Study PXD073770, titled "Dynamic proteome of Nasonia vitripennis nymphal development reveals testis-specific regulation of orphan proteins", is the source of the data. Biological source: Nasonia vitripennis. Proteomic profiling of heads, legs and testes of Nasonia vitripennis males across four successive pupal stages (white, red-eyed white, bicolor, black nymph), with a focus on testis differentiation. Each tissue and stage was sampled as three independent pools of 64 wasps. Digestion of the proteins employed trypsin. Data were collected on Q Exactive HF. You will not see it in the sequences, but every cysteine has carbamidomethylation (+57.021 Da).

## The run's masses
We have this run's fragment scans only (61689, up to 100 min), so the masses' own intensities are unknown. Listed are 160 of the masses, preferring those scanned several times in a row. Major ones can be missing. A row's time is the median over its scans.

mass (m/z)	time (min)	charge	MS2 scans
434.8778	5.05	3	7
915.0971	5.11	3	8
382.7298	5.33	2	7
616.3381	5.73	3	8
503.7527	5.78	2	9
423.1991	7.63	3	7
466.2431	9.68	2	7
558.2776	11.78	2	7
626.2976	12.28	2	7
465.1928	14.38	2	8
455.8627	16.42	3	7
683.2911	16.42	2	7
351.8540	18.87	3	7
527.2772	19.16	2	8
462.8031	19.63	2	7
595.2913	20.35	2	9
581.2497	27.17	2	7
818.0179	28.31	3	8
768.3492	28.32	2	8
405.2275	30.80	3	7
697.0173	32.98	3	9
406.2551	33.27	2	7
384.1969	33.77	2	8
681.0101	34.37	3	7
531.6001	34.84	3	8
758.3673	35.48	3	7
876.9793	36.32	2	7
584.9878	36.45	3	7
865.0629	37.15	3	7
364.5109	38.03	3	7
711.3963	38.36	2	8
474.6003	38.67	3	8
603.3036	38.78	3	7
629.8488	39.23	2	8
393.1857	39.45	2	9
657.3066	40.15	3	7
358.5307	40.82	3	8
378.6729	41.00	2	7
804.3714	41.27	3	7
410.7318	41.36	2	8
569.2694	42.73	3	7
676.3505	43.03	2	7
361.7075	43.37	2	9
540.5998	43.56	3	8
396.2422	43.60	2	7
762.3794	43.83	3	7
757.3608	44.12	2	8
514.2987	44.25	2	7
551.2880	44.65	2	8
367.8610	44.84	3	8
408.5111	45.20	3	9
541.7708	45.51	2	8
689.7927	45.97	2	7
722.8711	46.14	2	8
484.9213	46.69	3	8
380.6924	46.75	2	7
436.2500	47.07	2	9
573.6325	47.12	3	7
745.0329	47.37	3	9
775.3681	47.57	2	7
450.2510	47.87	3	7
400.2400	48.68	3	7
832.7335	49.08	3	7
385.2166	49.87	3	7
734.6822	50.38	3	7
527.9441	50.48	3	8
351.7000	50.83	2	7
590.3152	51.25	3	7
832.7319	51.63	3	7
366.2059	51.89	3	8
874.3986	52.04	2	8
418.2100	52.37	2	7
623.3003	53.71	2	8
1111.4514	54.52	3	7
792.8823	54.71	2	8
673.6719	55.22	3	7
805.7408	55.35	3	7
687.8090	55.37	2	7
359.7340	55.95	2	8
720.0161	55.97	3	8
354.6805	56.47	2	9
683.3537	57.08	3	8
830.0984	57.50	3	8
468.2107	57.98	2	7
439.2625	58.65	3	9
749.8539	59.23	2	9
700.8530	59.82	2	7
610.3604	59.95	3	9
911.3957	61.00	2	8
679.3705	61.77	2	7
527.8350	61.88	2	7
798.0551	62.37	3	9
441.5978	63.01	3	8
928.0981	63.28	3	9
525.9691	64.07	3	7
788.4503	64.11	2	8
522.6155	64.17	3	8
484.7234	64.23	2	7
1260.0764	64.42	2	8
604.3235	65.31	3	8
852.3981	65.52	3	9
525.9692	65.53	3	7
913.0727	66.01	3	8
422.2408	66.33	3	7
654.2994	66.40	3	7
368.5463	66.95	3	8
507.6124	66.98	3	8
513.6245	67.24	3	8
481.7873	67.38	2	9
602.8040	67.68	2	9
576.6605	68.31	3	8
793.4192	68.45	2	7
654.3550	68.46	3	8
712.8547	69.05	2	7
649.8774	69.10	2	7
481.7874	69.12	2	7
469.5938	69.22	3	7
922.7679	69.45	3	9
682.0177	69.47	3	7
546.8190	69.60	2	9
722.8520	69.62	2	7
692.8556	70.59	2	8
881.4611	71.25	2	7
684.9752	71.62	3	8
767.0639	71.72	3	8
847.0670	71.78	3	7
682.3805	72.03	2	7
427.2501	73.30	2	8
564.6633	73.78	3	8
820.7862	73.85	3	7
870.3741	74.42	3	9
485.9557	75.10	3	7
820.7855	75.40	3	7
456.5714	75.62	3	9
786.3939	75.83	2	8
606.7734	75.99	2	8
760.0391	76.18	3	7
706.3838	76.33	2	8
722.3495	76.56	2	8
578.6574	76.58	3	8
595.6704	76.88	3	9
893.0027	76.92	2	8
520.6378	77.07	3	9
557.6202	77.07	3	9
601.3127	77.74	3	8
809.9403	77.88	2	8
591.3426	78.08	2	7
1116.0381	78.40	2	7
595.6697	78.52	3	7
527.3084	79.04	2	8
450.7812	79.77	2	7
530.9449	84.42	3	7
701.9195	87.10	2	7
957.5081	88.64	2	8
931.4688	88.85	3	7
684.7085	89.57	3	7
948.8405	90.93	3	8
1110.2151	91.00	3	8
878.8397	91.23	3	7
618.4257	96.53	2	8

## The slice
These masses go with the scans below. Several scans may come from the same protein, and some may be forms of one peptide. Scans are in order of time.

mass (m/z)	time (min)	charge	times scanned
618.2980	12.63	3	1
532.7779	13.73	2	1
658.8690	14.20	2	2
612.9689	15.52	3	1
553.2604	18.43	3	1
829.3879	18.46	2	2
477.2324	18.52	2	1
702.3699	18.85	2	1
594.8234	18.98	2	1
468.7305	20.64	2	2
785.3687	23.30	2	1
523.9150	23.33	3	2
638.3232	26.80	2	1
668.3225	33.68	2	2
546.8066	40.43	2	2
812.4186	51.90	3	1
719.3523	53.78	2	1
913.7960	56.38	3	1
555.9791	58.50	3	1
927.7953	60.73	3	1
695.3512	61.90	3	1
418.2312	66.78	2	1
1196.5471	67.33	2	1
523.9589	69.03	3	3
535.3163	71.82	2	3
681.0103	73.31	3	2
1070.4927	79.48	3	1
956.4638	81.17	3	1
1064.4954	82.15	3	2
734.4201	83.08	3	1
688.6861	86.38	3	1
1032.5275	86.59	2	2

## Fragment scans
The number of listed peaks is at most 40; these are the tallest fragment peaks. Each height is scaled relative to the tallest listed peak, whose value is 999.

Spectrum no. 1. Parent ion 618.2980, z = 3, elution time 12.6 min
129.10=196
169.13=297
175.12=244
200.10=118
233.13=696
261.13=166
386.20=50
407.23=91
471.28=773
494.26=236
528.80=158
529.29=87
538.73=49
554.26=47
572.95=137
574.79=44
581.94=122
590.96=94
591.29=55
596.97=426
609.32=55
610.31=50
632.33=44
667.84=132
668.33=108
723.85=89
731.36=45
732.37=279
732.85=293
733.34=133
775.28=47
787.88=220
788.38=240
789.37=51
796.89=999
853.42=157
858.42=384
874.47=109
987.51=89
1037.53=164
Annotated peaks: {"796.89": "y12^2+", "471.28": "y7^2+", "233.13": "a2", "596.97": "precursor-CH4SO^3+", "732.37": "y11^2+", "788.38": "y12-NH3^2+", "787.88": "y12-H2O^2+", "129.10": "y1-H2O", "261.13": "b2", "528.80": "y8^2+", "853.42": "y13^2+", "667.84": "y10^2+", "407.23": "y6^2+", "723.85": "y11-NH3^2+", "789.37": "b12^2+", "386.20": "y3-H2O"}
Call: M[Oxidation]IEEYDDKRRPQEK
Est. probability: 99%
Not ruled out: n/a
From: Plastin-2 (A0A7M7H9A6)

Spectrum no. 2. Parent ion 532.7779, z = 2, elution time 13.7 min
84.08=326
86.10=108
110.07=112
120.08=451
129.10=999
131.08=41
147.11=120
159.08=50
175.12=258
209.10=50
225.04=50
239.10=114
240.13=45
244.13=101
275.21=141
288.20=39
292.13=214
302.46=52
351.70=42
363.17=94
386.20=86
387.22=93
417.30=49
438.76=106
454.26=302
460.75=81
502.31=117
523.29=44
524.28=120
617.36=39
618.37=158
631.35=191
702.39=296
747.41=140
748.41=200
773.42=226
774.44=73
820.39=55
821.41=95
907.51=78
Annotated peaks: {"129.10": "y1-H2O", "120.08": "immonium F", "84.08": "immonium K-NH3", "702.39": "y6", "773.42": "y7", "292.13": "b3", "631.35": "y5", "147.11": "y1", "502.31": "y4", "363.17": "b4", "387.22": "y7^2+", "460.75": "y8^2+", "351.70": "y6^2+"}
Call: SGFAAEAQRK
Est. probability: 99%
Not ruled out: n/a
From: Transgelin (100123559, A0A7M7G979)

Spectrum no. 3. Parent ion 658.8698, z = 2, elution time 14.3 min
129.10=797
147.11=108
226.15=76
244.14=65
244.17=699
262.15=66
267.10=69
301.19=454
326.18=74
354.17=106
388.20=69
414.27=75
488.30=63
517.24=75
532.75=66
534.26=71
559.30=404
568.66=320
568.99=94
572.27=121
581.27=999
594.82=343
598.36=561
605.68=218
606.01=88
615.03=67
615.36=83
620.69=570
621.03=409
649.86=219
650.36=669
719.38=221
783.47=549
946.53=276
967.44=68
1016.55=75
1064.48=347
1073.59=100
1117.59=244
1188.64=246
Annotated peaks: {"129.10": "y1-H2O", "244.17": "y2", "650.36": "precursor-NH3^2+", "598.36": "y6", "783.47": "y8", "301.19": "y3", "559.30": "y11^2+", "594.82": "y12^2+", "946.53": "y9", "1188.64": "y12", "1117.59": "y11", "719.38": "b7", "649.86": "precursor-H2O^2+", "147.11": "y1", "354.17": "b4-NH3", "1073.59": "b11", "226.15": "y2-H2O", "1016.55": "b10", "517.24": "b5-NH3", "414.27": "y4", "534.26": "b5"}
Call: KAGNYGKPSIGPK
Est. probability: 99%
Not ruled out: n/a
From: Transgelin (100123559, A0A7M7G979)

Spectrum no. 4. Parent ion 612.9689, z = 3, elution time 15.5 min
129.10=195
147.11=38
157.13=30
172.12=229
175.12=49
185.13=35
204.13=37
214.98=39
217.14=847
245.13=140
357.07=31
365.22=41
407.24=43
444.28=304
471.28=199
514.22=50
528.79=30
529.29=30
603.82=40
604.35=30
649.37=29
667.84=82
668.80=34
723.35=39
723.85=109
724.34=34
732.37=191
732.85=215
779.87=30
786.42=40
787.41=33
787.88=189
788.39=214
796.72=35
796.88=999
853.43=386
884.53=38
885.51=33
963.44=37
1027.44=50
Relative to scan 1, this peptide measures about 15.99 Da lighter. Recurring here: scan 1's y6^2+, y7^2+, y8^2+, y10^2+, y11^2+, y12^2+ and y13^2+.
Annotated peaks: {"796.88": "y12^2+", "217.14": "a2", "853.43": "y13^2+", "788.39": "y12-H2O^2+ isotope", "471.28": "y7^2+", "129.10": "y1-H2O", "732.37": "y11^2+", "787.88": "y12-H2O^2+", "245.13": "b2", "723.85": "y11-NH3^2+", "667.84": "y10^2+", "407.24": "y6^2+", "723.35": "y11-H2O^2+", "147.11": "y1", "529.29": "y8^2+ isotope", "528.79": "y8^2+"}
Call: MIEEYDDKRRPQEK
Est. probability: 99%
Not ruled out: n/a
From: Plastin-2 (A0A7M7H9A6)

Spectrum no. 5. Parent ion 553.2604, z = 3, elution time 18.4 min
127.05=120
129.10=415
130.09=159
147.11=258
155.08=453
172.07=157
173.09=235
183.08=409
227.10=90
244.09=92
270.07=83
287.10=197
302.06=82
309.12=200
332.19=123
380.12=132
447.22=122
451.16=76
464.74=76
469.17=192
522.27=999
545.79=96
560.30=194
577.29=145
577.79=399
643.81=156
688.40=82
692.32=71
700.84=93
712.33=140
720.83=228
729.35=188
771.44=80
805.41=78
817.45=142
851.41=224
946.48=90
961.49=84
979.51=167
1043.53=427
Annotated peaks: {"522.27": "y9^2+", "1043.53": "y9", "129.10": "y1-H2O", "183.08": "b2-H2O", "577.79": "y10-NH3^2+", "147.11": "y1", "173.09": "a2", "720.83": "y13-NH3^2+", "287.10": "internal GND", "560.30": "y5", "469.17": "b5-H2O", "729.35": "y13^2+", "130.09": "y1-NH3", "172.07": "internal GN", "643.81": "y11^2+", "577.29": "y10-H2O^2+", "332.19": "y3", "447.22": "y4", "700.84": "y12^2+", "244.09": "internal DQ", "946.48": "y8", "227.10": "internal PE", "688.40": "y6", "464.74": "y8-H2O^2+", "692.32": "y12-NH3^2+"}
Call: EAGNDQPEEKLDNAK
Est. probability: 99%
Not ruled out: n/a
From: Plastin-2 (A0A7M7H9A6)

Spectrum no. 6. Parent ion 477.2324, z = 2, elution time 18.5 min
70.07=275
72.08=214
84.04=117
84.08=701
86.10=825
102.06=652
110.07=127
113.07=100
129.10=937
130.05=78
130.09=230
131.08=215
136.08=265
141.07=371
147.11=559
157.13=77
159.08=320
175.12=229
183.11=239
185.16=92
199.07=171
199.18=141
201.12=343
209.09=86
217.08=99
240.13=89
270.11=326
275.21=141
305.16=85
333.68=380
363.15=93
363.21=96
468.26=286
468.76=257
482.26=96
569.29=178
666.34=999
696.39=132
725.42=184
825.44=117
Annotated peaks: {"666.34": "y6", "129.10": "y1-H2O", "84.08": "immonium K-NH3", "102.06": "immonium E", "147.11": "y1", "333.68": "y6^2+", "141.07": "b2-H2O", "270.11": "b3-H2O", "159.08": "b2", "70.07": "immonium P", "130.09": "y1-NH3", "131.08": "a2", "569.29": "y5", "84.04": "immonium E-H2O", "482.26": "y4"}
Call: ASEPSSTFK
Est. probability: 99%
Not ruled out: n/a
From: Plastin-2 (A0A7M7H9A6)

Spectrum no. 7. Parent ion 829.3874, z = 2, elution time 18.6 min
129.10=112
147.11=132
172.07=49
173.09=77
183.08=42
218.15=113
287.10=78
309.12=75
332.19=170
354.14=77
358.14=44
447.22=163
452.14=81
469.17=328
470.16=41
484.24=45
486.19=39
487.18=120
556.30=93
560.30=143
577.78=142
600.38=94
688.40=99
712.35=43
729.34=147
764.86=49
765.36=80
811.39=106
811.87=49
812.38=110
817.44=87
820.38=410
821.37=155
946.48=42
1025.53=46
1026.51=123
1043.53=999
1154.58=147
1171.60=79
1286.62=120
Same neutral mass as scan 5, in a different charge state and at about the same time. Shared peaks include scan 5's y1, y3, y4, y5, y6, y8, y9 and y13^2+.
Annotated peaks: {"1043.53": "y9", "820.38": "precursor-H2O^2+", "469.17": "b5-H2O", "332.19": "y3", "447.22": "y4", "729.34": "y13^2+", "1154.58": "y10-NH3", "560.30": "y5", "577.78": "y10-NH3^2+", "147.11": "y1", "1026.51": "y9-NH3", "487.18": "b5", "1286.62": "y11", "218.15": "y2", "129.10": "y1-H2O", "688.40": "y6", "817.44": "y7", "765.36": "y14^2+ isotope", "1171.60": "y10", "287.10": "internal GND", "354.14": "b4-H2O", "173.09": "a2", "172.07": "internal GN", "764.86": "y14^2+", "1025.53": "y9-H2O", "484.24": "internal PEEK", "358.14": "internal NDQ", "712.35": "internal PEEKLD", "183.08": "b2-H2O", "946.48": "y8"}
Call: EAGNDQPEEKLDNAK
Est. probability: 99%
Not ruled out: n/a
From: Plastin-2 (A0A7M7H9A6)

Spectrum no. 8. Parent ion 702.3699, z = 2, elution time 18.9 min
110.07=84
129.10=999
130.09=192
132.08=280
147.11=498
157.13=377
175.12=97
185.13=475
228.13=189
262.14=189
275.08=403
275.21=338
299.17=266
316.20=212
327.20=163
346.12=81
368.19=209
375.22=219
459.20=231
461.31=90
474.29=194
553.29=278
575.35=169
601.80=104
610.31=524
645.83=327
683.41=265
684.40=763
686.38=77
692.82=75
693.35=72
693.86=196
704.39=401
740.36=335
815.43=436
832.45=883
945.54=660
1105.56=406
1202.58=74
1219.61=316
Annotated peaks: {"129.10": "y1-H2O", "832.45": "y7", "945.54": "y8", "610.31": "y10^2+", "147.11": "y1", "185.13": "b2", "815.43": "y7-NH3", "1105.56": "y9", "275.08": "internal NC", "704.39": "y6", "157.13": "a2", "275.21": "y2", "645.83": "y11^2+", "1219.61": "y10", "553.29": "y9^2+", "299.17": "b3", "459.20": "b4", "693.86": "precursor-NH3^2+", "130.09": "y1-NH3", "575.35": "y5", "601.80": "y10-NH3^2+", "461.31": "y4", "346.12": "internal ANC", "686.38": "y6-H2O", "1202.58": "y10-NH3"}
Call: LANCIQENSVKK
Est. probability: 99%
Not ruled out: n/a
From: Transgelin (100123559, A0A7M7G979)

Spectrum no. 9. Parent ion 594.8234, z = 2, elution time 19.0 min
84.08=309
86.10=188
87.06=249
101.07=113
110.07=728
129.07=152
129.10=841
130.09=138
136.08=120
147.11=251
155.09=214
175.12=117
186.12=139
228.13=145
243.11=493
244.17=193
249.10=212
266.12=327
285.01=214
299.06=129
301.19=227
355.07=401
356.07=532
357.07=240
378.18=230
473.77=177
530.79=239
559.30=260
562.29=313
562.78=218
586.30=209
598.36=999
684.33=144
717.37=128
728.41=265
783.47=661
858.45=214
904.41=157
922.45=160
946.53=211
Against scan 3, the neutral mass is about 128.09 Da lighter. Recurring here: that scan's y1, y2, y3, y6, y8, y9 and y11^2+.
Annotated peaks: {"598.36": "y6", "129.10": "y1-H2O", "783.47": "y8", "243.11": "b3", "84.08": "immonium K-NH3", "559.30": "y11^2+", "147.11": "y1", "87.06": "immonium N", "530.79": "y10^2+", "301.19": "y3", "946.53": "y9", "244.17": "y2", "86.10": "immonium L/I", "473.77": "y9^2+", "129.07": "b2", "186.12": "internal GK", "130.09": "y1-NH3", "136.08": "immonium Y", "101.07": "a2"}
Call: AGNYGKPSIGPK
Est. probability: 99%
Not ruled out: n/a
From: Transgelin (100123559, A0A7M7G979)

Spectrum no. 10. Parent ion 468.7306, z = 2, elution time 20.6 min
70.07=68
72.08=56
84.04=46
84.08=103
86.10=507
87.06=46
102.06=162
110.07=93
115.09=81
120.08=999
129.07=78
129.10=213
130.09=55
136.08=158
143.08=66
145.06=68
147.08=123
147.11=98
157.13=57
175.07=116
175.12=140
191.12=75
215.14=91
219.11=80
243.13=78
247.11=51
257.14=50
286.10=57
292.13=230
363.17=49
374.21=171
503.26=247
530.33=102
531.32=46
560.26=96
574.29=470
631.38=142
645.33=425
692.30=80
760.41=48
Relative to scan 2, this peptide measures about 128.09 Da lighter. Recurring here: scan 2's b3 and b4. Shifted by that mass: that scan's y4 to 374.21 (y3 here), y5 to 503.26 (y4 here), y6 to 574.29 (y5 here), y7 to 645.33 (y6 here).
Annotated peaks: {"120.08": "immonium F", "574.29": "y5", "645.33": "y6", "503.26": "y4", "292.13": "b3", "374.21": "y3", "102.06": "immonium E", "175.12": "y1", "115.09": "internal AA-CO", "219.11": "internal FA", "191.12": "internal FA-CO", "145.06": "b2", "143.08": "internal AA", "363.17": "b4", "84.04": "immonium E-H2O"}
Call: SGFAAEAQR
Est. probability: 99%
Not ruled out: n/a
From: Transgelin (100123559, A0A7M7G979)

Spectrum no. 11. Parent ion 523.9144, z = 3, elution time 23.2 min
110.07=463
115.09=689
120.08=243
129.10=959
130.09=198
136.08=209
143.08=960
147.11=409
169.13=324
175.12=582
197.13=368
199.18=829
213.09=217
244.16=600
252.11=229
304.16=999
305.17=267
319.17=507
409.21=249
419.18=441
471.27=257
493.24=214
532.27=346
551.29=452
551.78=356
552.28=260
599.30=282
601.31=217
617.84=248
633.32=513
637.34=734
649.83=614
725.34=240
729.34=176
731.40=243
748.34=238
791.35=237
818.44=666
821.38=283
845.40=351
Annotated peaks: {"304.16": "y2", "199.18": "a2", "175.12": "y1", "633.32": "y5", "110.07": "immonium H", "419.18": "y3", "845.40": "y7", "532.27": "y4", "725.34": "b6", "748.34": "y6"}
Call: IINHSCPDTIDER
Est. probability: 99%
Not ruled out: n/a
From: Plastin-2 (A0A7M7H9A6)

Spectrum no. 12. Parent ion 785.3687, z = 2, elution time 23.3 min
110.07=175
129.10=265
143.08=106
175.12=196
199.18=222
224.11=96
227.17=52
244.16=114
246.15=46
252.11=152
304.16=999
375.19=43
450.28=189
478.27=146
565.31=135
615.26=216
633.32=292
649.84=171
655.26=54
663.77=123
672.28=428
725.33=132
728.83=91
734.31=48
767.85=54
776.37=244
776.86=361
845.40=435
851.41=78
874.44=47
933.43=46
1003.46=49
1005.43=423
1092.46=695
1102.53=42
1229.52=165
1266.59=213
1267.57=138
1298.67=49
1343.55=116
Same neutral mass as scan 11, at another charge and at about the same time. Recurring here: that scan's b6, y1, y2, y5 and y7.
Annotated peaks: {"304.16": "y2", "1092.46": "y9", "845.40": "y7", "672.28": "y11^2+", "1005.43": "y8", "776.86": "precursor-NH3^2+", "633.32": "y5", "776.37": "precursor-H2O^2+", "199.18": "a2", "615.26": "y10^2+", "1266.59": "b11", "175.12": "y1", "450.28": "a4", "110.07": "immonium H", "1229.52": "y10", "252.11": "internal NH", "478.27": "b4", "565.31": "b5", "725.33": "b6", "663.77": "y11-NH3^2+", "1343.55": "y11", "224.11": "internal NH-CO", "728.83": "y12^2+", "227.17": "b2"}
Call: IINHSCPDTIDER
Est. probability: 99%
Not ruled out: n/a
From: Plastin-2 (A0A7M7H9A6)

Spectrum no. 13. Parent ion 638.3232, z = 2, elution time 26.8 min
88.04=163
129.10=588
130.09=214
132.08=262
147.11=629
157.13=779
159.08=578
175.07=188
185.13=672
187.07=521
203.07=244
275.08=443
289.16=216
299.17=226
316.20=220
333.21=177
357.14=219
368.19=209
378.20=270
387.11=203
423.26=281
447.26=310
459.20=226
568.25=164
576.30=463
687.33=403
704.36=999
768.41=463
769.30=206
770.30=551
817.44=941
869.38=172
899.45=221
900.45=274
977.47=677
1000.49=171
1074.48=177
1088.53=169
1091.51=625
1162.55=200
Relative to scan 8, the neutral mass is about 128.09 Da lighter. Shared peaks include scan 8's b2, b3, b4 and y1. Shifted by that mass: that scan's y4 to 333.21 (y3 here), y5 to 447.26 (y4 here), y6 to 576.30 (y5 here), y7 to 704.36 (y6 here), y8 to 817.44 (y7 here).
Annotated peaks: {"704.36": "y6", "817.44": "y7", "157.13": "a2", "977.47": "y8", "185.13": "b2", "147.11": "y1", "1091.51": "y9", "129.10": "y1-H2O", "576.30": "y5", "275.08": "internal NC", "687.33": "y6-NH3", "447.26": "y4", "459.20": "b4", "299.17": "b3", "130.09": "y1-NH3", "1162.55": "y10", "333.21": "y3", "1074.48": "y9-NH3"}
Call: LANCIQENSVK
Est. probability: 99%
Not ruled out: n/a
From: Transgelin (100123559, A0A7M7G979)

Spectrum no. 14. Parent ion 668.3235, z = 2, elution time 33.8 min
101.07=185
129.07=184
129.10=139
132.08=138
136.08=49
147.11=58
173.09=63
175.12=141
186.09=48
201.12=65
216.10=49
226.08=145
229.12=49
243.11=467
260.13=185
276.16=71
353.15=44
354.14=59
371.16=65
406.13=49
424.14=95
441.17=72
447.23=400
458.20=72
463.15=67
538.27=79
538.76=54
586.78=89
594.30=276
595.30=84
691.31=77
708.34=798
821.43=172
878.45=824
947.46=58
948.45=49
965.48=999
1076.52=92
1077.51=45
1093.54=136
Annotated peaks: {"965.48": "y9", "878.45": "y8", "708.34": "y6", "243.11": "b3", "447.23": "y4", "594.30": "y5", "101.07": "a2", "129.07": "b2", "821.43": "y7", "226.08": "b3-NH3", "175.12": "y1", "1093.54": "y10", "1076.52": "y10-NH3", "538.27": "y10-H2O^2+", "691.31": "y6-NH3", "441.17": "b5-NH3", "458.20": "b5", "276.16": "y2", "371.16": "b4", "354.14": "b4-NH3", "947.46": "y9-H2O", "216.10": "internal QS", "948.45": "y9-NH3", "186.09": "internal AN", "353.15": "b4-H2O"}
Call: GANQSGINFGNTR
Est. probability: 99%
Not ruled out: n/a
From: Transgelin (100123559, A0A7M7G979)

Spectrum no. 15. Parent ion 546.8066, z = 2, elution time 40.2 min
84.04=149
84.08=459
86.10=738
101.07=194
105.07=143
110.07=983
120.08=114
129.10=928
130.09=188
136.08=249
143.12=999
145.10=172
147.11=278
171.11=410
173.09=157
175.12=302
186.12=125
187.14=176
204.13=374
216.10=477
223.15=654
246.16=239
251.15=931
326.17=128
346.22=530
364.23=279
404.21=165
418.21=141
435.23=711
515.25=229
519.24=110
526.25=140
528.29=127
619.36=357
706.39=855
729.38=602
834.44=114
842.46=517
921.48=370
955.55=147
Annotated peaks: {"110.07": "immonium H", "251.15": "b2", "129.10": "y1-H2O", "86.10": "immonium L/I", "223.15": "a2", "729.38": "y7", "346.22": "b3-H2O", "842.46": "y8", "84.08": "immonium K-NH3", "204.13": "y2", "364.23": "b3", "147.11": "y1", "130.09": "y1-NH3", "404.21": "y4", "84.04": "immonium E-H2O", "955.55": "y9", "526.25": "internal PIDAE", "326.17": "internal PID", "186.12": "y2-H2O", "519.24": "y5"}
Call: HLLPIDAEGK
Est. probability: 99%
Not ruled out: n/a
From: Plastin-2 (A0A7M7H9A6)
Probable co-eluting peptide: GISQSALPYR, 2+, precursor 546.30. Ions: b2 171.11, y1 175.12, y3 435.23, y5 619.36, y6 706.39, y8 921.48

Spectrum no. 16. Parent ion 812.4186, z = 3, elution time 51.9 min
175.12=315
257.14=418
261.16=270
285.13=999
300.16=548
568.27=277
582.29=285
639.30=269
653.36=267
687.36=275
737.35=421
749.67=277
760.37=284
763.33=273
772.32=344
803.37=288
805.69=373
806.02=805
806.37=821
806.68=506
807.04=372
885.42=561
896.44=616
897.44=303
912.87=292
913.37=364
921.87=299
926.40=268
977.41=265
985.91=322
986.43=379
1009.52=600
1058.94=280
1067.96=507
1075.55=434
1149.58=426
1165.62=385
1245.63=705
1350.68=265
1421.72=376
Annotated peaks: {"285.13": "b2", "896.44": "y8", "1009.52": "y9", "885.42": "b7", "1075.55": "y20^2+", "257.14": "a2", "1165.62": "y11", "1421.72": "y14", "772.32": "b6", "568.27": "y5", "261.16": "y2", "1350.68": "y13"}
Call: HFTEEQLKAGQGVISLQYGSNK with an M+1 precursor
Est. probability: 90%
Not ruled out: n/a
From: Transgelin (100123559, A0A7M7G979)

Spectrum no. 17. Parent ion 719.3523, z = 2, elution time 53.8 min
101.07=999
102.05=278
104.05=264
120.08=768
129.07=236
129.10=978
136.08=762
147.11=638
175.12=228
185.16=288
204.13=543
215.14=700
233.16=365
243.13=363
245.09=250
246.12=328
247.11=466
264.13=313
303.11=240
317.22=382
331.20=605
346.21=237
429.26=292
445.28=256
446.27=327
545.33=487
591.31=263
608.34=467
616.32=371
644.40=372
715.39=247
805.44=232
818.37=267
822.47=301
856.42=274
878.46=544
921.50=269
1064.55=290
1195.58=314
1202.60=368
Annotated peaks: {"129.10": "y1-H2O", "136.08": "immonium Y", "215.14": "a2", "147.11": "y1", "204.13": "y2", "545.33": "y5", "317.22": "y3", "644.40": "y6", "243.13": "b2", "1195.58": "y10", "102.05": "immonium E", "921.50": "y8"}
Call: LENCNYVVELGK
Est. probability: 90%
Not ruled out: n/a
From: Plastin-2 (A0A7M7H9A6)

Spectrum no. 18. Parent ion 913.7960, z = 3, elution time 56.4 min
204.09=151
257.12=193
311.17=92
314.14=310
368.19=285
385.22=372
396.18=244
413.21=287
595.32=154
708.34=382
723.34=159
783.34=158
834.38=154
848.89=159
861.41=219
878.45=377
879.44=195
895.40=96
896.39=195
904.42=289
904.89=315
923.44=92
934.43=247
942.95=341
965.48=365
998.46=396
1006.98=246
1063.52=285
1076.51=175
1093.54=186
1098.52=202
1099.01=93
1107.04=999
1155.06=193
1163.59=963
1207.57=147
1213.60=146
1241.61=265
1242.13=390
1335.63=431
Annotated peaks: {"1107.04": "y21^2+", "1163.59": "y22^2+", "1335.63": "y13", "998.46": "y19-NH3^2+", "708.34": "y6", "878.45": "y8", "385.22": "a5", "965.48": "y9", "942.95": "y18^2+", "314.14": "b4", "413.21": "b5", "1063.52": "y20^2+", "1241.61": "y24^2+", "934.43": "y18-NH3^2+", "1006.98": "y19^2+", "396.18": "b5-NH3", "861.41": "y17^2+", "1098.52": "y21-NH3^2+", "1155.06": "y22-NH3^2+", "257.12": "b3", "1093.54": "y10", "1076.51": "y10-NH3", "595.32": "b7-H2O", "1207.57": "y11"}
Call: AGQGVISLQYGSNKGANQSGINFGNTR with an M+1 precursor
Est. probability: 99%
Not ruled out: n/a
From: Transgelin (100123559, A0A7M7G979)

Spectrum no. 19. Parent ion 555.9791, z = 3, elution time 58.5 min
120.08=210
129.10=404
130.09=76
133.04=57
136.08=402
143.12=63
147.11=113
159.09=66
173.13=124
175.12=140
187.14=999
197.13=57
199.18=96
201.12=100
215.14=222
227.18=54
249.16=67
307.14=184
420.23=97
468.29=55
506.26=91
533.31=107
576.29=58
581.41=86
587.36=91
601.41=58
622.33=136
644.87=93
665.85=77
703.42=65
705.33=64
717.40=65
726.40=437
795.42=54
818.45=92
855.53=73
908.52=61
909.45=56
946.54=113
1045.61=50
Annotated peaks: {"187.14": "a2", "726.40": "y12^2+", "129.10": "y1-H2O", "136.08": "immonium Y", "215.14": "b2", "307.14": "y2", "946.54": "y8", "147.11": "y1", "533.31": "y4", "420.23": "y3", "199.18": "internal IL-CO", "644.87": "y11^2+", "818.45": "y7", "506.26": "internal YDKV", "587.36": "y10^2+", "130.09": "y1-NH3", "703.42": "y6", "717.40": "y12-H2O^2+", "133.04": "immonium C(cam)", "197.13": "b2-H2O", "227.18": "internal IL", "1045.61": "y9"}
Call: TLYDKVKDGILLCK
Est. probability: 99%
Not ruled out: n/a
From: Plastin-2 (A0A7M7H9A6)

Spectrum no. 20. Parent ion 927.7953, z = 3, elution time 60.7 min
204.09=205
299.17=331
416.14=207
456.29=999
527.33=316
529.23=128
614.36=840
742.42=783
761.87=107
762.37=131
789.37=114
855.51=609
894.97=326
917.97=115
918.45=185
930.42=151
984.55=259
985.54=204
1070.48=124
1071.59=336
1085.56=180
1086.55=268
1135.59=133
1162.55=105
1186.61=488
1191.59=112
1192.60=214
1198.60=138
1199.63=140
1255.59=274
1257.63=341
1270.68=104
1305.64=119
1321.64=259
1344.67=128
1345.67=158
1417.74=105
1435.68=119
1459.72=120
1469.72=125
Annotated peaks: {"456.29": "y4", "614.36": "y6", "742.42": "y7", "855.51": "y8", "1186.61": "y11", "1257.63": "y12", "1071.59": "y10", "299.17": "b3", "527.33": "y5", "1321.64": "b13", "984.55": "y9", "1192.60": "b12", "1345.67": "y26-H2O^2+", "1135.59": "b11", "762.37": "b15^2+ isotope", "1344.67": "y13", "1435.68": "b14", "761.87": "b15^2+", "1162.55": "b23^2+"}
Call: ANLLGLHTSNNGENSADSELQSAPLAR with an M+2 precursor
Est. probability: 99%
Not ruled out: n/a
From: Importin N-terminal domain-containing protein (A0A7M7LQG1)

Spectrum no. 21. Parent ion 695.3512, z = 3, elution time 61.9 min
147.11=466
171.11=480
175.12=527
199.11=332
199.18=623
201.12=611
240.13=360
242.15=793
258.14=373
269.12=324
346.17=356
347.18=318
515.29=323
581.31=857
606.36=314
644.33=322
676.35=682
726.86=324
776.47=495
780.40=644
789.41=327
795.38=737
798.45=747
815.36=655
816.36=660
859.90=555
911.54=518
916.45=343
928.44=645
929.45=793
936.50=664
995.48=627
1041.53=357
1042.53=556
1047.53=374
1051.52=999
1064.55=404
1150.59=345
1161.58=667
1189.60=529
Annotated peaks: {"936.50": "y8", "776.47": "y7", "147.11": "y1", "1064.55": "y9", "1047.53": "y9-NH3", "258.14": "y2-NH3", "789.41": "b7", "606.36": "y5"}
Call: FKESSPLCAQCGLFLAQK
Est. probability: 90%
Not ruled out: n/a
From: Importin N-terminal domain-containing protein (A0A7M7LQG1)

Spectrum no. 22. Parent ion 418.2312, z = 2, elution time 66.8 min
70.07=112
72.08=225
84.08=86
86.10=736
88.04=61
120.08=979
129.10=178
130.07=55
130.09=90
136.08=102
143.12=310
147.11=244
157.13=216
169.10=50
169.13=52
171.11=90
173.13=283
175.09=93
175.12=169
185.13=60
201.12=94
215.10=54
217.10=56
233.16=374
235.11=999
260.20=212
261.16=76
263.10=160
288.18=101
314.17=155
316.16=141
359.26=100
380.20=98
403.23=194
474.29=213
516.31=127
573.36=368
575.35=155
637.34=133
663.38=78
Annotated peaks: {"235.11": "a2", "120.08": "immonium F", "86.10": "immonium L/I", "573.36": "y5", "147.11": "y1", "72.08": "immonium V", "474.29": "y4", "260.20": "y2", "129.10": "y1-H2O", "263.10": "b2", "314.17": "internal VDV", "359.26": "y3", "130.09": "y1-NH3", "84.08": "immonium K-NH3", "88.04": "a1", "215.10": "internal VD"}
Call: DFVDVLK
Est. probability: 99%
Not ruled out: n/a
From: Importin N-terminal domain-containing protein (A0A7M7LQG1)

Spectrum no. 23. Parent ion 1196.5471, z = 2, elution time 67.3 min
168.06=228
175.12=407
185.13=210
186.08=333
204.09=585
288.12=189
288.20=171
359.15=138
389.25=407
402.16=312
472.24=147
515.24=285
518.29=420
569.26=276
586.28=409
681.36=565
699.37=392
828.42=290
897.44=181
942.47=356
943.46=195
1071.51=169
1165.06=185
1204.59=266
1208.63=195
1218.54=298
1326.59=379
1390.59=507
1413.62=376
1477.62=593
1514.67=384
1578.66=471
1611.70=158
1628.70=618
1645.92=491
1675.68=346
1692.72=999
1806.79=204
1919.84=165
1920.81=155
Annotated peaks: {"1692.72": "y14", "1628.70": "y14-CH4SO", "1477.62": "y12", "681.36": "y5", "1390.59": "y11", "1578.66": "y13", "518.29": "y4", "586.28": "b6", "389.25": "y3", "175.12": "y1", "699.37": "b7", "1514.67": "y13-CH4SO", "1326.59": "y11-CH4SO", "1413.62": "y12-CH4SO", "942.47": "y7", "1675.68": "y14-NH3", "402.16": "internal TGEN", "1218.54": "y9", "828.42": "y6", "569.26": "b6-NH3", "185.13": "b2", "288.12": "internal TGE", "897.44": "b9-NH3", "288.20": "y2", "1071.51": "y8", "1919.84": "y16", "472.24": "b5"}
Call: AITGENINTSGDM[Oxidation]ENFYETLR with an M+1 precursor
Est. probability: 99%
Not ruled out: n/a
From: Transgelin (100123559, A0A7M7G979)

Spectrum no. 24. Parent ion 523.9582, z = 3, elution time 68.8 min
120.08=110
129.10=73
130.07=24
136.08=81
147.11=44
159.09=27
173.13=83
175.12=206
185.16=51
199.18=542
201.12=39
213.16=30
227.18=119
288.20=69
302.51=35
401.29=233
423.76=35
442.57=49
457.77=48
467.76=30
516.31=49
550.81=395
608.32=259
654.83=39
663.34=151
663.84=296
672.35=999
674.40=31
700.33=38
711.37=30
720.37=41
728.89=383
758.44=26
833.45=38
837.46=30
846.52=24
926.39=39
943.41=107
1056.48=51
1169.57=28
Annotated peaks: {"672.35": "y11^2+", "199.18": "a2", "550.81": "y9^2+", "728.89": "y12^2+", "663.84": "y11-NH3^2+", "608.32": "y10^2+", "401.29": "y3", "175.12": "y1", "663.34": "y11-H2O^2+", "227.18": "b2", "288.20": "y2", "516.31": "y4", "457.77": "y7^2+", "1169.57": "b10", "758.44": "y6"}
Call: LLQDGERIEDLLR
Est. probability: 99%
Not ruled out: n/a
From: Plastin-2 (A0A7M7H9A6)

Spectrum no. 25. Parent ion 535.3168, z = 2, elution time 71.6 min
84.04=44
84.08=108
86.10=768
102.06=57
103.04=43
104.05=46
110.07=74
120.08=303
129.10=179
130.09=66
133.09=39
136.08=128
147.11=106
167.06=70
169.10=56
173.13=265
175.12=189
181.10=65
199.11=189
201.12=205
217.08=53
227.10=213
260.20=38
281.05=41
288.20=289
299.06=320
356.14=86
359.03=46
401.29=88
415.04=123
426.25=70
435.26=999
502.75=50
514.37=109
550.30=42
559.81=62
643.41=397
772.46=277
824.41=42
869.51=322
Annotated peaks: {"435.26": "y7^2+", "86.10": "immonium L/I", "643.41": "y5", "869.51": "y7", "288.20": "y2", "772.46": "y6", "173.13": "a2", "227.10": "internal PE", "201.12": "b2", "199.11": "internal PE-CO", "175.12": "y1", "514.37": "y4", "401.29": "y3", "356.14": "internal PEE", "426.25": "y7-H2O^2+", "102.06": "immonium E", "84.04": "immonium E-H2O"}
Call: LSPEEILLR
Est. probability: 99%
Not ruled out: n/a
From: Plastin-2 (A0A7M7H9A6)

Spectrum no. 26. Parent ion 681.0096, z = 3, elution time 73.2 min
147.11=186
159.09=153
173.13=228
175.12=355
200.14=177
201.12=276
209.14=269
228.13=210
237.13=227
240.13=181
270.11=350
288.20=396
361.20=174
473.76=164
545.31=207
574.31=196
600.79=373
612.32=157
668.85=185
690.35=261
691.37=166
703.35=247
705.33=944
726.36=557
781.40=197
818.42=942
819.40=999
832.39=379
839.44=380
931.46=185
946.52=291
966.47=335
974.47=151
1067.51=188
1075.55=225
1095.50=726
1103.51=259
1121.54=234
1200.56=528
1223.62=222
Annotated peaks: {"819.40": "b7", "705.33": "y5", "818.42": "y6", "1095.50": "b9", "288.20": "y2", "175.12": "y1", "966.47": "b8", "946.52": "y7", "201.12": "internal LS", "690.35": "b6", "173.13": "internal LS-CO", "1075.55": "y8", "1223.62": "b10", "545.31": "y4", "1067.51": "a9", "668.85": "b11^2+", "473.76": "y7^2+", "612.32": "b10^2+"}
Call: GRLSFEEFEKLCQELR
Est. probability: 99%
Not ruled out: n/a
From: Plastin-2 (A0A7M7H9A6)
Probable co-eluting peptide: HVINFDLPGDVEEYVHR, 3+, precursor 680.34. Ions: b2 237.13, y4 574.31, y5 703.35, b6 726.36, y6 832.39, b7 839.44, y7 931.46, y9 1103.51, y10 1200.56

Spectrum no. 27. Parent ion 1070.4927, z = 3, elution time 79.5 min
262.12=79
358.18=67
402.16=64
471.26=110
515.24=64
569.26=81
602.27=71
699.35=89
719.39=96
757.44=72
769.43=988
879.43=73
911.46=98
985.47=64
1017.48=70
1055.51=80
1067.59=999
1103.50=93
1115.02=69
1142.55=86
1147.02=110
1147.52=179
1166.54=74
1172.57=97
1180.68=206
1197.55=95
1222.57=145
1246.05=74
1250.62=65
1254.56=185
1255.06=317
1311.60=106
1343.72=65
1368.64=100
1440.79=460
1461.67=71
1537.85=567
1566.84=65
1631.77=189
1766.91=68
Annotated peaks: {"1255.06": "y21^2+", "1147.52": "y19^2+ isotope", "1147.02": "y19^2+", "1311.60": "y22^2+", "719.39": "y6", "1197.55": "y20^2+", "1103.50": "y18^2+", "569.26": "b6-NH3", "1246.05": "y21-H2O^2+", "879.43": "y14^2+", "1017.48": "y16^2+", "1115.02": "y19-CH4SO^2+"}
Call: AITGENIN[Deamidated]TSGDM[Oxidation]ENFYETLRDGTLLCR with an M+2 precursor
Est. probability: 80%
Not ruled out: AITGEN[Deamidated]INTSGDM[Oxidation]ENFYETLRDGTLLCR with an M+2 precursor (confidence 10%)
From: Transgelin (100123559, A0A7M7G979)

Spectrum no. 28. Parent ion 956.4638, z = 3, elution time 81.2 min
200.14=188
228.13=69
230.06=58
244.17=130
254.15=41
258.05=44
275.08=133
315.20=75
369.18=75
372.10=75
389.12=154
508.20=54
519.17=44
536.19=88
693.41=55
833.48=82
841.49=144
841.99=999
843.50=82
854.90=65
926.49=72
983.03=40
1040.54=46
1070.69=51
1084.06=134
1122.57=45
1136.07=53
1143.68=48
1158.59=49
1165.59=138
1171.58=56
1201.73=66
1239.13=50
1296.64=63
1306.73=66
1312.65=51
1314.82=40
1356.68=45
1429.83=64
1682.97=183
Annotated peaks: {"389.12": "b3", "1165.59": "y20^2+", "1084.06": "y19^2+", "275.08": "b2", "244.17": "y2", "536.19": "b4", "315.20": "y3", "372.10": "b3-NH3", "926.49": "y16^2+", "1306.73": "y11", "693.41": "y6", "508.20": "a4", "1239.13": "y21^2+", "1040.54": "y18^2+", "519.17": "b4-NH3", "258.05": "b2-NH3", "983.03": "y17^2+"}
Call: CNNFYSDITDSEIYSHLIHQIAPK with an M+2 precursor
Est. probability: 99%
Not ruled out: n/a
From: Plastin-2 (A0A7M7H9A6)

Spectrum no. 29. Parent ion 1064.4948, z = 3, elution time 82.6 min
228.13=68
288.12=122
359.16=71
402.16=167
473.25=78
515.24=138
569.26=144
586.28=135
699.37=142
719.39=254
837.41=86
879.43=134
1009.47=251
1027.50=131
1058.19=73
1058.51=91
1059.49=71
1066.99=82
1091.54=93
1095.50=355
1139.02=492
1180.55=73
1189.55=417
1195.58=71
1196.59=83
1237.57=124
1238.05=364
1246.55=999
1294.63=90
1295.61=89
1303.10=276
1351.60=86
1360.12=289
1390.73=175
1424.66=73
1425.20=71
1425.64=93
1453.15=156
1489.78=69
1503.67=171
Annotated peaks: {"1246.55": "y21^2+", "1139.02": "y19^2+", "1189.55": "y20^2+", "1238.05": "y21-NH3^2+", "1095.50": "y18^2+", "1360.12": "y23^2+", "1303.10": "y22^2+", "719.39": "y6", "1009.47": "y16^2+", "1503.67": "y26^2+", "402.16": "internal TGEN", "1453.15": "y25^2+", "569.26": "b6-NH3", "699.37": "b7", "586.28": "b6", "879.43": "y14^2+", "1237.57": "y21-H2O^2+", "288.12": "internal TGE", "1058.51": "b11", "1351.60": "y23-NH3^2+", "1066.99": "y17^2+", "1424.66": "y24^2+", "228.13": "internal NI"}
Call: AITGENINTSGDMENFYETLRDGTLLCR with an M+1 precursor
Est. probability: 90%
Not ruled out: n/a
From: Transgelin (100123559, A0A7M7G979)

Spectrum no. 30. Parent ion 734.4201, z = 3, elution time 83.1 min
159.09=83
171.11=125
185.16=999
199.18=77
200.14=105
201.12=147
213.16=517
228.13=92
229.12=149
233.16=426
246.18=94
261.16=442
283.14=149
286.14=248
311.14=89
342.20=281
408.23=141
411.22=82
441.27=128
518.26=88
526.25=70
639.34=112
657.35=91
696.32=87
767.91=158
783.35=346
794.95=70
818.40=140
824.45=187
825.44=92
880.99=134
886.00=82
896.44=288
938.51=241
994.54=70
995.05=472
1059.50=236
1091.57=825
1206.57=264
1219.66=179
Annotated peaks: {"185.16": "a2", "1091.57": "y10", "213.16": "b2", "995.05": "y18^2+", "342.20": "internal ILD", "938.51": "y17^2+", "824.45": "y15^2+", "1219.66": "y11", "767.91": "y14^2+", "229.12": "internal LD", "201.12": "internal SI", "880.99": "y16^2+", "441.27": "b4", "246.18": "y2"}
Call: VILDLIDSIKPGSVNYDLVK
Est. probability: 90%
Not ruled out: n/a
From: Plastin-2 (A0A7M7H9A6)
Probable co-eluting peptide: LFFYISSFEEGK, 2+, precursor 733.86. Ions: b2 261.16, b3 408.23, y6 696.32, y7 783.35, y8 896.44, y9 1059.50, y10 1206.57

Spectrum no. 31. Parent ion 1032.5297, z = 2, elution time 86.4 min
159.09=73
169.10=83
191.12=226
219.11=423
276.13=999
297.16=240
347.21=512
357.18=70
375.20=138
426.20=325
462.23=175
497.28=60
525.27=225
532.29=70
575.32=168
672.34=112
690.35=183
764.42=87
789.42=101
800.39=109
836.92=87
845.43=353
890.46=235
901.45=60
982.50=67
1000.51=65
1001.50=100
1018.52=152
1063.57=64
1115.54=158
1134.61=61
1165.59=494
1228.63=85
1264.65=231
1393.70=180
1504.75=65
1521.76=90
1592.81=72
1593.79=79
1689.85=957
Annotated peaks: {"276.13": "b3", "1689.85": "y14", "347.21": "a4", "1165.59": "y9", "219.11": "b2", "845.43": "y14^2+", "426.20": "internal PAQE", "297.16": "internal PAQ", "890.46": "y7", "1264.65": "y10", "191.12": "a2", "525.27": "internal PAQEV", "690.35": "y5", "1393.70": "y11", "462.23": "y3", "575.32": "y4", "1018.52": "y8", "375.20": "b4", "672.34": "y5-H2O", "800.39": "b8", "789.42": "y6", "1001.50": "y8-NH3", "1521.76": "y12", "836.92": "y14-NH3^2+", "169.10": "internal PA", "159.09": "immonium W", "1592.81": "y13", "357.18": "internal QEV", "1000.51": "y8-H2O"}
Call: AFGVPAQEVFQTVDLWEK
Est. probability: 99%
Not ruled out: n/a
From: Transgelin (100123559, A0A7M7G979)

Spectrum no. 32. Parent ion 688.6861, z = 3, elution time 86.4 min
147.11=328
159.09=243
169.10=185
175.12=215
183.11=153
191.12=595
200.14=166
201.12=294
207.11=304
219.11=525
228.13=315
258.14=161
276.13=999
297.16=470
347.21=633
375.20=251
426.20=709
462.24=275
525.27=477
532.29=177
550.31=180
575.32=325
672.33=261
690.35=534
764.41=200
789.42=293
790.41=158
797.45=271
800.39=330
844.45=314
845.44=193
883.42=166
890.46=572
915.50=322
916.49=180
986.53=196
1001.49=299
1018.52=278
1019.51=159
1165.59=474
The same neutral mass as scan 31, at another charge and at about the same time. Shared peaks include that scan's y3, y4, y5, y6, y7, y8, y9 and y14^2+.
Annotated peaks: {"276.13": "b3", "426.20": "internal PAQE", "347.21": "a4", "191.12": "a2", "890.46": "y7", "690.35": "y5", "219.11": "b2", "525.27": "internal PAQEV", "1165.59": "y9", "297.16": "internal PAQ", "800.39": "b8", "147.11": "y1", "575.32": "y4", "1001.49": "y8-NH3", "201.12": "internal TV", "789.42": "y6", "1018.52": "y8", "462.24": "y3", "672.33": "y5-H2O", "375.20": "b4", "159.09": "immonium W", "845.44": "y14^2+", "169.10": "internal PA", "258.14": "y2-H2O", "183.11": "internal TV-H2O"}
Call: AFGVPAQEVFQTVDLWEK
Est. probability: 99%
Not ruled out: n/a
From: Transgelin (100123559, A0A7M7G979)

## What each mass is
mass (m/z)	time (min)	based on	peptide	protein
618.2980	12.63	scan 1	M[Oxidation]IEEYDDKRRPQEK	Plastin-2 (A0A7M7H9A6)
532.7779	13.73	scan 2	SGFAAEAQRK	Transgelin (A0A7M7G979)
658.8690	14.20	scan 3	KAGNYGKPSIGPK	Transgelin (A0A7M7G979)
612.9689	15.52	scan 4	MIEEYDDKRRPQEK	Plastin-2 (A0A7M7H9A6)
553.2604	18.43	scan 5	EAGNDQPEEKLDNAK	Plastin-2 (A0A7M7H9A6)
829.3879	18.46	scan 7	EAGNDQPEEKLDNAK	Plastin-2 (A0A7M7H9A6)
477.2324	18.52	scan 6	ASEPSSTFK	Plastin-2 (A0A7M7H9A6)
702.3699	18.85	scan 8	LANCIQENSVKK	Transgelin (A0A7M7G979)
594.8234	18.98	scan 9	AGNYGKPSIGPK	Transgelin (A0A7M7G979)
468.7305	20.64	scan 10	SGFAAEAQR	Transgelin (A0A7M7G979)
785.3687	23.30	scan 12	IINHSCPDTIDER	Plastin-2 (A0A7M7H9A6)
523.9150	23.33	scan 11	IINHSCPDTIDER	Plastin-2 (A0A7M7H9A6)
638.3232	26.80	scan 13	LANCIQENSVK	Transgelin (A0A7M7G979)
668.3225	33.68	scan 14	GANQSGINFGNTR	Transgelin (A0A7M7G979)
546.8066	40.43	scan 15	HLLPIDAEGK	Plastin-2 (A0A7M7H9A6)
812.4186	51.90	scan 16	HFTEEQLKAGQGVISLQYGSNK with an M+1 precursor	Transgelin (A0A7M7G979)
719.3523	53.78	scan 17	LENCNYVVELGK	Plastin-2 (A0A7M7H9A6)
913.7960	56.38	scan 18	AGQGVISLQYGSNKGANQSGINFGNTR with an M+1 precursor	Transgelin (A0A7M7G979)
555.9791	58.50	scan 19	TLYDKVKDGILLCK	Plastin-2 (A0A7M7H9A6)
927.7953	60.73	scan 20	ANLLGLHTSNNGENSADSELQSAPLAR with an M+2 precursor	Importin N-terminal domain-containing protein (A0A7M7LQG1)
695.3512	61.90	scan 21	FKESSPLCAQCGLFLAQK	Importin N-terminal domain-containing protein (A0A7M7LQG1)
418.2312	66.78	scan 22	DFVDVLK	Importin N-terminal domain-containing protein (A0A7M7LQG1)
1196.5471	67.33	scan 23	AITGENINTSGDM[Oxidation]ENFYETLR with an M+1 precursor	Transgelin (A0A7M7G979)
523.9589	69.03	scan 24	LLQDGERIEDLLR	Plastin-2 (A0A7M7H9A6)
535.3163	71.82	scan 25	LSPEEILLR	Plastin-2 (A0A7M7H9A6)
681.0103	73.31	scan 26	GRLSFEEFEKLCQELR	Plastin-2 (A0A7M7H9A6)
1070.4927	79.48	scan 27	AITGENIN[Deamidated]TSGDM[Oxidation]ENFYETLRDGTLLCR with an M+2 precursor (uncertain)	Transgelin (A0A7M7G979)
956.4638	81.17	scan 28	CNNFYSDITDSEIYSHLIHQIAPK with an M+2 precursor	Plastin-2 (A0A7M7H9A6)
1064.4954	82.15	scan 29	AITGENINTSGDMENFYETLRDGTLLCR with an M+1 precursor	Transgelin (A0A7M7G979)
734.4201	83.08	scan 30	VILDLIDSIKPGSVNYDLVK	Plastin-2 (A0A7M7H9A6)
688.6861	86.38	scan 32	AFGVPAQEVFQTVDLWEK	Transgelin (A0A7M7G979)
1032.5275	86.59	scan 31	AFGVPAQEVFQTVDLWEK	Transgelin (A0A7M7G979)

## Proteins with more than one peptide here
- Scans 1, 4, 5, 6, 7, 11, 12, 15, 17, 19, 24, 25, 26, 28 and 30: 12 peptides of Plastin-2 (A0A7M7H9A6). These scans cover residues 50-88, 139-175, 248-269, 284-307, 448-459 and 543-577 of its 640 residues.
- Scans 2, 3, 8, 9, 10, 13, 14, 16, 18, 23, 27, 29, 31 and 32: 12 peptides of Transgelin (100123559, A0A7M7G979). These scans cover residues 9-18, 37-76, 99-116, 132-144 and 152-186 of its 188 residues.
- Scans 20, 21 and 22: 3 peptides of Importin N-terminal domain-containing protein (A0A7M7LQG1). These scans cover residues 43-60, 813-839 and 969-975 of its 1216 residues.